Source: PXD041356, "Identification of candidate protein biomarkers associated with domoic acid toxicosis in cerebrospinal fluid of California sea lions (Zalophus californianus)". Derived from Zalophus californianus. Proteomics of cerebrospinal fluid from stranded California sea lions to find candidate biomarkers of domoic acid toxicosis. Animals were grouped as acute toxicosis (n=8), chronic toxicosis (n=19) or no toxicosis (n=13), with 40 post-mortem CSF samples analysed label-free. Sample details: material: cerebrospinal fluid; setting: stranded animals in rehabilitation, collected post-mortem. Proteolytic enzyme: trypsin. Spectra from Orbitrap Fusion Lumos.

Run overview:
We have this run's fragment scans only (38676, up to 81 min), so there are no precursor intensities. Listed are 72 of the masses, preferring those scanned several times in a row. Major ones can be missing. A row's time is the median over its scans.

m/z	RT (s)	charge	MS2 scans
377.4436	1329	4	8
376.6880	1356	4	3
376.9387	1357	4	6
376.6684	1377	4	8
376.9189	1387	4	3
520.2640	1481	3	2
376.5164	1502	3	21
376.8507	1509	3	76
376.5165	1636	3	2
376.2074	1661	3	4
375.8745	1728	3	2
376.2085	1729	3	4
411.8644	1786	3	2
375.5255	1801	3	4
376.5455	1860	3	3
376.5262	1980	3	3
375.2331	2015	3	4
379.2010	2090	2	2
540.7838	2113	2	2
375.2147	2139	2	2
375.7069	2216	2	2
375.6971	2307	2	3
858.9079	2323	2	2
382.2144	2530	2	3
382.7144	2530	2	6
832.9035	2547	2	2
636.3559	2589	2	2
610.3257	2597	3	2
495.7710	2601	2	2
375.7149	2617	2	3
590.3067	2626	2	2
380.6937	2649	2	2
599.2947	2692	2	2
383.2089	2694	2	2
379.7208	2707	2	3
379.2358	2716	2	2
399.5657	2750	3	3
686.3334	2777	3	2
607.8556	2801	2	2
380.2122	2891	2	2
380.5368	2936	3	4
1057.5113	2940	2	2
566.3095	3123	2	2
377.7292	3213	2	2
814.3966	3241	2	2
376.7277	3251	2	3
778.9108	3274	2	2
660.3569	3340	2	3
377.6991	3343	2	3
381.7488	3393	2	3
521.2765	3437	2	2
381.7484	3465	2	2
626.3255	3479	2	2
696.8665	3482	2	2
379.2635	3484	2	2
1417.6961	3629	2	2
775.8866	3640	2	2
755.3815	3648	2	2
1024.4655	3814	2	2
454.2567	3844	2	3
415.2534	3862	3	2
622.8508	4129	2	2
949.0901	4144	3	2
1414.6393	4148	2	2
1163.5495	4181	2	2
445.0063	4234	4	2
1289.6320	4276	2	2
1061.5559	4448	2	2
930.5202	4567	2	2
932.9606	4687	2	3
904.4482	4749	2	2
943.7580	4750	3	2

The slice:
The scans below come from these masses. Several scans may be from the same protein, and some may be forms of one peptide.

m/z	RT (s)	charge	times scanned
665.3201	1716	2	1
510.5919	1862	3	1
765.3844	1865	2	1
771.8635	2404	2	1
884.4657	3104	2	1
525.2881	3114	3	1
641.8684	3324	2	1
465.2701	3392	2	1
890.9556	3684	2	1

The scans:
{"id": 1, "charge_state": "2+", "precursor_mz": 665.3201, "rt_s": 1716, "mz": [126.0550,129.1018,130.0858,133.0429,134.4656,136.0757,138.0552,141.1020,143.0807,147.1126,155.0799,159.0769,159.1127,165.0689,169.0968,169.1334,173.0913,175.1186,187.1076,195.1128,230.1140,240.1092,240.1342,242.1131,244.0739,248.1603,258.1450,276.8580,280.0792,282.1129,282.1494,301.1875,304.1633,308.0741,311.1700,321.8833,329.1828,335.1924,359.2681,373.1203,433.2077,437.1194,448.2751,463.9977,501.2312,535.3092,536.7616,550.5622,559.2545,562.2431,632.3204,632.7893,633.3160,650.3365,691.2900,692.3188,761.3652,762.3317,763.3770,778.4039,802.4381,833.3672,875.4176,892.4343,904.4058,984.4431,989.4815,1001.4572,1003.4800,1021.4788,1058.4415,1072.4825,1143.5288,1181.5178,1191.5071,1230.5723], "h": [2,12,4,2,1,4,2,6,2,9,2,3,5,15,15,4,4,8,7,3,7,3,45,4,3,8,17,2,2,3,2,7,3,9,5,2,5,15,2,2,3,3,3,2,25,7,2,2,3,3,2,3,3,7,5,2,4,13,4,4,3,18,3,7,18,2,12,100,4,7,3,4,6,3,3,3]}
Rank 1: VSAAPAAAEEEER, 99%
Protein: Large neutral amino acids transporter small subunit 1 isoform X1 (SLC7A5, A0A6J2F1Y0)
Ions assigned: 143.0807 internal AA, 159.0769 internal SA, 159.1127 a(2), 169.0968 b(2)-H2O, 175.1186 y(1), 187.1076 b(2), 230.1140 internal SAA, 240.1342 b(3)-H2O, 258.1450 b(3), 301.1875 a(4), 304.1633 y(2), 311.1700 b(4)-H2O, 329.1828 b(4), 433.2077 y(3), 501.2312 y(9)++, 562.2431 y(4), 691.2900 y(5), 762.3317 y(6), 833.3672 y(7), 904.4058 y(8), 984.4431 y(9)-NH3, 1001.4572 y(9), 1072.4825 y(10), 1143.5288 y(11), 1230.5723 y(12)

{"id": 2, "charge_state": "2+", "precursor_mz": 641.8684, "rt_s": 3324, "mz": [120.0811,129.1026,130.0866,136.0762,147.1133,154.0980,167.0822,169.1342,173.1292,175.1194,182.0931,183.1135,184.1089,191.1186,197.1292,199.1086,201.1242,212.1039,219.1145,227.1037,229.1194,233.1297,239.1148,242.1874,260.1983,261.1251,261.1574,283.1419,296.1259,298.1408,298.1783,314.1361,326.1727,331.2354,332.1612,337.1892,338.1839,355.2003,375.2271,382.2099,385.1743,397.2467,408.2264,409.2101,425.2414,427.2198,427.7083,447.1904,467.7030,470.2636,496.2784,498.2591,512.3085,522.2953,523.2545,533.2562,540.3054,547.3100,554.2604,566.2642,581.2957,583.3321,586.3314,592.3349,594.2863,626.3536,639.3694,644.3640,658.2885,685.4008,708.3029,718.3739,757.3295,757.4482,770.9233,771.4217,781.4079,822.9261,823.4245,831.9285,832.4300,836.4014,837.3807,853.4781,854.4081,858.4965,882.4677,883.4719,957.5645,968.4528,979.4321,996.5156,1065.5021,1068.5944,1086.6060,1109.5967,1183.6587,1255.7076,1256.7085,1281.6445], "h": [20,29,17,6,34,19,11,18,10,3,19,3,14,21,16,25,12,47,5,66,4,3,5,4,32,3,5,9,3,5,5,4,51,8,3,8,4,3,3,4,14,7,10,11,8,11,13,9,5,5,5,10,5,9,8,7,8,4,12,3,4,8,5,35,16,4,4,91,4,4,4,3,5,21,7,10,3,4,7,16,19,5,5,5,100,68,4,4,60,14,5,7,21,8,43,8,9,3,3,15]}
Rank 1: VPEVTLPSEALK, 99%
Protein: Mitochondrial proton/calcium exchanger protein (LETM1, A0A6J2DCY5)
Ions assigned: 129.1026 y(1)-H2O, 130.0866 y(1)-NH3, 147.1133 y(1), 169.1342 a(2), 197.1292 b(2), 242.1874 y(2)-H2O, 260.1983 y(2), 296.1259 internal PSE-H2O, 298.1783 a(3), 314.1361 internal PSE, 326.1727 b(3), 331.2354 y(3), 385.1743 internal PSEA, 397.2467 a(4), 425.2414 b(4), 427.2198 internal PEVT, 498.2591 internal PSEAL, 540.3054 internal PEVTL, 547.3100 y(5), 583.3321 y(11)-H2O++, 592.3349 y(11)++, 626.3536 y(6)-H2O, 639.3694 b(6), 644.3640 y(6), 757.4482 y(7), 858.4965 y(8), 957.5645 y(9), 1068.5944 y(10)-H2O, 1086.6060 y(10), 1183.6587 y(11)
Likely also present: AFPNPYADFNK/2 at m/z 642.31, with 219.1145 b(2), 261.1574 y(2), 408.2264 y(3), 523.2545 y(4), 594.2863 y(5), 854.4081 y(7), 968.4528 y(8), 1065.5021 y(9)

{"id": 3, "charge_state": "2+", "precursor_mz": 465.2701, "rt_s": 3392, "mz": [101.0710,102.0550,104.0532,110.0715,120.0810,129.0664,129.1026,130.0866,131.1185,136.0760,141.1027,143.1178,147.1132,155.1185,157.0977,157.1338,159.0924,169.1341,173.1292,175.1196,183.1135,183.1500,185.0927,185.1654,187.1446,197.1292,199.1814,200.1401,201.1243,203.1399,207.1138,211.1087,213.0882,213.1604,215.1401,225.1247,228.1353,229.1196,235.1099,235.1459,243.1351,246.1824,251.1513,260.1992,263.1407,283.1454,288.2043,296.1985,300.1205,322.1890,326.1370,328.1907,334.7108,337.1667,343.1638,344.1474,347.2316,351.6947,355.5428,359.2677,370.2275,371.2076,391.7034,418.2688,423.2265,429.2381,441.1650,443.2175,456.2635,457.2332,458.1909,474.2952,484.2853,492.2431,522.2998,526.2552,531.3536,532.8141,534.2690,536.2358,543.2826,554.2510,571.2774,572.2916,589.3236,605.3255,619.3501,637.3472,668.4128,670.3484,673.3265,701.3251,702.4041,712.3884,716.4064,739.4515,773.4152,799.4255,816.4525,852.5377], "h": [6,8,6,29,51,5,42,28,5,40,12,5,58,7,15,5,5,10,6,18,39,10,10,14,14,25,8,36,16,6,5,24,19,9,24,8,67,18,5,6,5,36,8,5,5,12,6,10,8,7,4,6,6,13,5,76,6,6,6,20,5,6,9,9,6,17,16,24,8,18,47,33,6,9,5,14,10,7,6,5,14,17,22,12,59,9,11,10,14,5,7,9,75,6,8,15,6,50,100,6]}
Rank 1: INIDDLVK, 99%
Protein: Mitochondrial proton/calcium exchanger protein (LETM1, A0A6J2DCY5)
Ions assigned: 129.1026 y(1)-H2O, 130.0866 y(1)-NH3, 147.1132 y(1), 200.1401 a(2), 211.1087 b(2)-NH3, 228.1353 b(2), 246.1824 y(2), 328.1907 internal DLV, 343.1638 internal NID, 344.1474 internal IDD, 359.2677 y(3), 443.2175 internal DDLV, 456.2635 precursor-H2O++, 457.2332 internal IDDL, 458.1909 internal NIDD, 474.2952 y(4), 543.2826 a(5), 554.2510 b(5)-NH3, 571.2774 b(5), 572.2916 y(5)-NH3, 589.3236 y(5), 702.4041 y(6), 799.4255 y(7)-NH3, 816.4525 y(7)

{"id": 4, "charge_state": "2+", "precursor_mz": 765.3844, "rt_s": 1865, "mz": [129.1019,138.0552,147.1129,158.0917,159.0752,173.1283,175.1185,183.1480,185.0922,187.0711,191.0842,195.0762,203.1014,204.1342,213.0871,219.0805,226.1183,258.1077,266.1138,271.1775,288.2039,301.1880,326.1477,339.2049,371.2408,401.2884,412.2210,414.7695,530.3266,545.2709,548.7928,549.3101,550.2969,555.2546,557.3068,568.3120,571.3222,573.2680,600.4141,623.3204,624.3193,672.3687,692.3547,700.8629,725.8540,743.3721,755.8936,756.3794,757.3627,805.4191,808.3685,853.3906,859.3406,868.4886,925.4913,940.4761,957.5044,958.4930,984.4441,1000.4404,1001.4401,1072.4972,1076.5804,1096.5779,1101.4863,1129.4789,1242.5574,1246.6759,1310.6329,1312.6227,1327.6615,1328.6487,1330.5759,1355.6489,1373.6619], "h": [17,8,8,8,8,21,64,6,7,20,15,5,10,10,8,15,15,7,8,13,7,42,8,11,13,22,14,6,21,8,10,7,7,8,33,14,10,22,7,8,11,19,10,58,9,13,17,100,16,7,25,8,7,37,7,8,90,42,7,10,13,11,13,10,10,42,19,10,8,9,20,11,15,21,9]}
Rank 1: ETGERPSNEEILR, 99%
Protein: Mitochondrial proton/calcium exchanger protein (LETM1, A0A6J2DCY5)
Ions assigned: 158.0917 y(1)-NH3, 159.0752 internal TG, 175.1185 y(1), 185.0922 internal PS, 187.0711 internal GE, 203.1014 a(2), 213.0871 b(2)-H2O, 271.1775 y(2)-NH3, 288.2039 y(2), 401.2884 y(3), 530.3266 y(4), 545.2709 a(5), 548.7928 y(9)-NH3++, 555.2546 b(5)-H2O, 557.3068 y(9)++, 573.2680 b(5), 692.3547 y(12)-NH3++, 700.8629 y(12)++, 756.3794 precursor-H2O++, 853.3906 b(8)-H2O, 940.4761 y(8)-NH3, 957.5044 y(8), 1000.4404 b(9), 1096.5779 y(9)-NH3, 1101.4863 a(10), 1129.4789 b(10), 1242.5574 b(11), 1327.6615 a(12), 1355.6489 b(12)

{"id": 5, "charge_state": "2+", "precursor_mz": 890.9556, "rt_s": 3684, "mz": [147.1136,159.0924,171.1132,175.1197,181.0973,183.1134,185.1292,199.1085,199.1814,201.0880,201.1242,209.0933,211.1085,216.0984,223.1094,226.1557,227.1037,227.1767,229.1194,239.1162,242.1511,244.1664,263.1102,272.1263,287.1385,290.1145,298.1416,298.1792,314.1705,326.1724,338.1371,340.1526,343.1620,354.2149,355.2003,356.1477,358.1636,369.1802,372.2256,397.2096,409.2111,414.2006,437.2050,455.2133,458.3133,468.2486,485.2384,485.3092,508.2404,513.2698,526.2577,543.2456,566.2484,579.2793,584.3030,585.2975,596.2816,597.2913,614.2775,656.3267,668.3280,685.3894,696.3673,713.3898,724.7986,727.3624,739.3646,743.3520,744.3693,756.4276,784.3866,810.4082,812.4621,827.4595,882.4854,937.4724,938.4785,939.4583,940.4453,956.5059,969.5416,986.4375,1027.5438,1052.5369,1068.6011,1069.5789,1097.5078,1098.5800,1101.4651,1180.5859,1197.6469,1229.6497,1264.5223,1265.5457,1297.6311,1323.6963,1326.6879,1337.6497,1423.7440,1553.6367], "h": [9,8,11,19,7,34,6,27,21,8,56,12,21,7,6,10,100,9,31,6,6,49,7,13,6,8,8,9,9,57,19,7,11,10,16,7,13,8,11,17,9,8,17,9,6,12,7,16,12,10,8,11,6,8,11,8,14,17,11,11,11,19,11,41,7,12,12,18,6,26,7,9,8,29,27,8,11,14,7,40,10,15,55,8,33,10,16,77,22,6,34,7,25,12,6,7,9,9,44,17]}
Rank 1: EVEPEVAAEAAAELQPK, 99%
Protein: Mitochondrial proton/calcium exchanger protein (LETM1, A0A6J2DCY5)
Ions assigned: 147.1136 y(1), 201.1242 a(2), 211.1085 b(2)-H2O, 226.1557 y(2)-H2O, 229.1194 b(2), 242.1511 internal VAA, 244.1664 y(2), 272.1263 internal AAE, 314.1705 internal AEL, 326.1724 internal VEP, 338.1371 internal EPE-H2O, 340.1526 b(3)-H2O, 343.1620 internal AAEA, 354.2149 y(3)-H2O, 355.2003 y(3)-NH3, 356.1477 internal EPE, 358.1636 b(3), 372.2256 y(3), 397.2096 internal PEVA, 437.2050 b(4)-H2O, 455.2133 b(4), 468.2486 internal ELQP, 485.3092 y(4), 566.2484 b(5)-H2O, 597.2913 internal PEVAAE, 685.3894 y(6), 756.4276 y(7), 827.4595 y(8), 956.5059 y(9), 1027.5438 y(10), 1098.5800 y(11), 1197.6469 y(12), 1326.6879 y(13), 1423.7440 y(14)
Likely also present: RTGAIVDVPVGEELLGR/2 at m/z 891.00, with 175.1197 y(1), 812.4621 b(8), 969.5416 y(9), 1068.6011 y(10), 1323.6963 b(13)

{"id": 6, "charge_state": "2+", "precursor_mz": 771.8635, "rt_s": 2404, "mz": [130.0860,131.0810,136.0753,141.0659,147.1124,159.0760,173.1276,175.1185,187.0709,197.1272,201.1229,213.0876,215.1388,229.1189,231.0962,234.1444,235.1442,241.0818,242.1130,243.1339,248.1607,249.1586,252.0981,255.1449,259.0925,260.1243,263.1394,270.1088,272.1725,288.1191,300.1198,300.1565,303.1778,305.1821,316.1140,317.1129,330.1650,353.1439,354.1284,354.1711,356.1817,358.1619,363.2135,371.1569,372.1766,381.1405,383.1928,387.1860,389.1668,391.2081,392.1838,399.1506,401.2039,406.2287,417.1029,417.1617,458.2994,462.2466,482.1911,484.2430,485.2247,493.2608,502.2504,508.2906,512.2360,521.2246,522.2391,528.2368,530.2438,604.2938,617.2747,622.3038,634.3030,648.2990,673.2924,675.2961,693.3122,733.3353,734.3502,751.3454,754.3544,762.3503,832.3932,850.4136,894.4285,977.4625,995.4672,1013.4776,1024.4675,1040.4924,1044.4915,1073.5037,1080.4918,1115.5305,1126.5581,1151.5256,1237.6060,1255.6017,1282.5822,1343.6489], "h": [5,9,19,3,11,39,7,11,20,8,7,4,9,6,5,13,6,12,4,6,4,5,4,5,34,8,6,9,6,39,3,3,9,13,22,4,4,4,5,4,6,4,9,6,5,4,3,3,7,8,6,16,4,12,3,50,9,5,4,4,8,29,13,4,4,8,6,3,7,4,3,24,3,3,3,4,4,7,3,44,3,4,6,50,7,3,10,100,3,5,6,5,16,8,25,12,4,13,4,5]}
Rank 1: TGEEIYVEESTASK, 99%
Protein: Mitochondrial proton/calcium exchanger protein (LETM1, A0A6J2DCY5)
Ions assigned: 130.0860 y(1)-NH3, 131.0810 a(2), 136.0753 imm. Y, 141.0659 b(2)-H2O, 147.1124 y(1), 159.0760 b(2), 187.0709 internal GE, 201.1229 internal VE-CO, 215.1388 internal EI-CO, 229.1189 internal VE, 231.0962 internal EE-CO, 234.1444 y(2), 235.1442 internal YV-CO, 241.0818 internal EE-H2O, 243.1339 internal EI, 259.0925 internal EE, 260.1243 a(3), 263.1394 internal YV, 270.1088 b(3)-H2O, 288.1191 b(3), 305.1821 y(3), 316.1140 internal GEE, 358.1619 internal VEE, 372.1766 internal EEI, 389.1668 a(4), 392.1838 internal YVE, 399.1506 b(4)-H2O, 406.2287 y(4), 417.1617 b(4), 493.2608 y(5), 502.2504 a(5), 512.2360 b(5)-H2O, 521.2246 internal YVEE, 530.2438 b(5), 604.2938 y(6)-H2O, 622.3038 y(6), 675.2961 b(6)-H2O, 693.3122 b(6), 733.3353 y(7)-H2O, 751.3454 y(7), 850.4136 y(8), 995.4672 y(9)-H2O, 1013.4776 y(9), 1126.5581 y(10), 1255.6017 y(11)

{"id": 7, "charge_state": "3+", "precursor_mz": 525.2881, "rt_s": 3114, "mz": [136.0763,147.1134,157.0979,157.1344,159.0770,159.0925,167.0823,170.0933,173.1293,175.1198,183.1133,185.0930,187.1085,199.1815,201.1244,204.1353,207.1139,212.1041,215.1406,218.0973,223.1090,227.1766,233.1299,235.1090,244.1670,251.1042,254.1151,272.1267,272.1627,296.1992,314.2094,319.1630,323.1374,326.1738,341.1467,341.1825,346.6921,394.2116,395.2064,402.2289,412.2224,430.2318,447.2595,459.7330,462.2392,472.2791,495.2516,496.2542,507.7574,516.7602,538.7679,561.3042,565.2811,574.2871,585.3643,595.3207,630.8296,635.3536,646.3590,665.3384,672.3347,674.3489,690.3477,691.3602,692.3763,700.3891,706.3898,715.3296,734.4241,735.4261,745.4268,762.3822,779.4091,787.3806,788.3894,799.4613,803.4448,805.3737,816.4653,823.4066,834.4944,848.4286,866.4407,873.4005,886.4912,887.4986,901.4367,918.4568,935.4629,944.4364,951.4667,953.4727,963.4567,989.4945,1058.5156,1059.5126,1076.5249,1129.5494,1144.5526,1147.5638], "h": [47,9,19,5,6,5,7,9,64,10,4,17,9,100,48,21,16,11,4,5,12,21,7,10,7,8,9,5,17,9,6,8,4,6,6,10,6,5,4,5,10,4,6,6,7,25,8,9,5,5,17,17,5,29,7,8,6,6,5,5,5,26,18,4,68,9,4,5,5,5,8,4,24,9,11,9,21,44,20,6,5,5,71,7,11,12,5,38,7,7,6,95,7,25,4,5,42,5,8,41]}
Rank 1: LISLASALDENKDGK, 99%
Protein: Mitochondrial proton/calcium exchanger protein (LETM1, A0A6J2DCY5)
Ions assigned: 147.1134 y(1), 187.1085 y(2)-NH3, 199.1815 a(2), 204.1353 y(2), 227.1766 b(2), 272.1627 internal SLA, 296.1992 b(3)-H2O, 314.2094 b(3), 319.1630 y(3), 430.2318 y(4)-NH3, 447.2595 y(4), 459.7330 y(8)++, 495.2516 y(9)++, 538.7679 y(10)++, 561.3042 y(5), 565.2811 y(11)-H2O++, 574.2871 y(11)++, 585.3643 b(6), 630.8296 y(12)++, 665.3384 y(13)-H2O++, 672.3347 y(6)-H2O, 674.3489 y(13)++, 690.3477 y(6), 805.3737 y(7), 901.4367 y(8)-NH3, 918.4568 y(8), 989.4945 y(9), 1058.5156 y(10)-H2O, 1059.5126 y(10)-H2O iso1, 1076.5249 y(10), 1129.5494 y(11)-H2O, 1147.5638 y(11)
Likely also present: YSVDIPLDK/2 at m/z 525.28, with 251.1042 b(2), 472.2791 y(4), 700.3891 y(6), 799.4613 y(7), 886.4912 y(8)

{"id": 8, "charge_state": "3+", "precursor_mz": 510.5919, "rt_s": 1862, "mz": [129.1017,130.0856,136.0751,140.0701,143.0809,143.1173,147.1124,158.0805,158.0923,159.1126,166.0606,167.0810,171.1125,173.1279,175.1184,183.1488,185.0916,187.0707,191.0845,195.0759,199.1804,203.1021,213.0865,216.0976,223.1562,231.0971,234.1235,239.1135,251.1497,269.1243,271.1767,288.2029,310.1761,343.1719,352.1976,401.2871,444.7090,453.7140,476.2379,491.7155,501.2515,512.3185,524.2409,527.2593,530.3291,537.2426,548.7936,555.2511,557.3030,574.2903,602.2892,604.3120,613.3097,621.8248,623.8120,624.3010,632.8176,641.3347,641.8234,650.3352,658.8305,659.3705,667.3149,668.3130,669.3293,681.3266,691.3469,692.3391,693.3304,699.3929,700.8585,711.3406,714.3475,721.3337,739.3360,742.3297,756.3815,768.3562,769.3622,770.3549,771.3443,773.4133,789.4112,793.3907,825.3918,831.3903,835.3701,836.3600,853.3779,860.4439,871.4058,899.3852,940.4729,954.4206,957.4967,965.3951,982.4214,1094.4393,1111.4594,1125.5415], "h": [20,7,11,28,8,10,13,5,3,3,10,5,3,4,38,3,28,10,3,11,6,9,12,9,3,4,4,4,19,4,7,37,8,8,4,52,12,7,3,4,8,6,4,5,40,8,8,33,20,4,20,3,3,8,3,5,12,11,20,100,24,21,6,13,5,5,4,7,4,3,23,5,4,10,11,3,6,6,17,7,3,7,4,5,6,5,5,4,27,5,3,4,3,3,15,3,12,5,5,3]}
Same neutral mass as scan 4, in a different charge state and at about the same time. The peaks in common include that scan's y(1), y(2), y(3), y(4), y(8), y(9)++ and y(12)++.
Rank 1: ETGERPSNEEILR, 99%
Protein: Mitochondrial proton/calcium exchanger protein (LETM1, A0A6J2DCY5)
Ions assigned: 158.0923 y(1)-NH3, 167.0810 internal PS-H2O, 175.1184 y(1), 185.0916 internal PS, 187.0707 internal GE, 203.1021 a(2), 213.0865 b(2)-H2O, 231.0971 b(2), 271.1767 y(2)-NH3, 288.2029 y(2), 343.1719 internal GER, 401.2871 y(3), 491.7155 b(9)-H2O++, 512.3185 y(4)-H2O, 530.3291 y(4), 548.7936 y(9)-NH3++, 555.2511 b(5)-H2O, 557.3030 y(9)++, 613.3097 y(10)-NH3++, 621.8248 y(10)++, 641.3347 y(11)-H2O++, 641.8234 y(11)-NH3++, 650.3352 y(11)++, 659.3705 y(5), 692.3391 y(12)-NH3++, 700.8585 y(12)++, 739.3360 b(7)-H2O, 756.3815 y(6)-NH3, 773.4133 y(6), 853.3779 b(8)-H2O, 860.4439 y(7), 940.4729 y(8)-NH3, 957.4967 y(8), 982.4214 b(9)-H2O, 1111.4594 b(10)-H2O

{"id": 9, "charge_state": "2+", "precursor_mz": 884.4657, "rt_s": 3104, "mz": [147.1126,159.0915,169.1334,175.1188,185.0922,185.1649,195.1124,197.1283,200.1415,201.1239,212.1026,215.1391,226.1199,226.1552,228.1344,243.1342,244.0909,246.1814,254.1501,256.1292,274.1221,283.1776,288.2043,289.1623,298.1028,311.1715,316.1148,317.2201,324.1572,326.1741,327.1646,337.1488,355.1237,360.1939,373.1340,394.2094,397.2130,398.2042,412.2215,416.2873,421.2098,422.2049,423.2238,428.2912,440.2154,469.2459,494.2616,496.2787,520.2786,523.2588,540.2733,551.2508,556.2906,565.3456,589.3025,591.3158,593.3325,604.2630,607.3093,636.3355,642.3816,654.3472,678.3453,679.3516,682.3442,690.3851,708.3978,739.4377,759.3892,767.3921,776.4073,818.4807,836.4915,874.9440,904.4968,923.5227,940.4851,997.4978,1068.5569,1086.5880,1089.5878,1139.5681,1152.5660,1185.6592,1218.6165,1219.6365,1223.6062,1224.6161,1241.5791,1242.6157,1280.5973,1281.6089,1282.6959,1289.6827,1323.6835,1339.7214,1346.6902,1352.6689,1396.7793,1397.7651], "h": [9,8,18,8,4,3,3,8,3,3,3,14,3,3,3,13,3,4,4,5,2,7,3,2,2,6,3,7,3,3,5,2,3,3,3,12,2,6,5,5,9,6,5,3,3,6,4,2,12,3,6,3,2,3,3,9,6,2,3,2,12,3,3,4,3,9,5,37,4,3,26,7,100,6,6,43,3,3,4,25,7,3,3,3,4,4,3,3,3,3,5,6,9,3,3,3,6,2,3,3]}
Rank 1: LEEGGPVYSPPPEVAVK, 99%
Protein: Mitochondrial proton/calcium exchanger protein (LETM1, A0A6J2DCY5)
Ions assigned: 147.1126 y(1), 169.1334 internal PV-CO, 185.0922 internal SP, 195.1124 internal PP, 197.1283 internal PV, 212.1026 internal GGP, 215.1391 a(2), 243.1342 b(2), 246.1814 y(2), 254.1501 internal GPV, 298.1028 internal EEG-H2O, 311.1715 internal GGPV, 316.1148 internal EEG, 317.2201 y(3), 324.1572 internal PPE, 326.1741 internal PEV, 360.1939 internal PVY, 373.1340 internal EEGG, 416.2873 y(4), 421.2098 internal PPPE, 423.2238 internal PPEV, 494.2616 internal PPEVA, 496.2787 internal PEVAV, 520.2786 internal PPPEV, 591.3158 internal PPPEVA, 593.3325 y(11)++, 642.3816 y(6), 654.3472 a(7), 682.3442 b(7), 739.4377 y(7), 818.4807 y(8)-H2O, 836.4915 y(8), 923.5227 y(9), 1086.5880 y(10), 1185.6592 y(11), 1223.6062 b(12), 1224.6161 b(12) iso1, 1282.6959 y(12), 1339.7214 y(13)

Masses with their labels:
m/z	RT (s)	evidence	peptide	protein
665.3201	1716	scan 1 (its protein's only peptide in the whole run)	VSAAPAAAEEEER	SLC7A5 (rests on one peptide)
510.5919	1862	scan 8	ETGERPSNEEILR	LETM1
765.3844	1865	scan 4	ETGERPSNEEILR	LETM1
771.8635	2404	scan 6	TGEEIYVEESTASK	LETM1
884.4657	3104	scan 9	LEEGGPVYSPPPEVAVK	LETM1
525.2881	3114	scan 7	LISLASALDENKDGK	LETM1
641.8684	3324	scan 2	VPEVTLPSEALK	LETM1
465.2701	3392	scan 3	INIDDLVK	LETM1
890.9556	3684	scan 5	EVEPEVAAEAAAELQPK	LETM1

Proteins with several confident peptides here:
- Scans 2, 3, 4, 5, 6, 7, 8 and 9: 7 peptides of Mitochondrial proton/calcium exchanger protein (LETM1, A0A6J2DCY5). These scans cover residues 189-205, 350-362, 549-577, 644-657 and 720-742 of its 791 residues.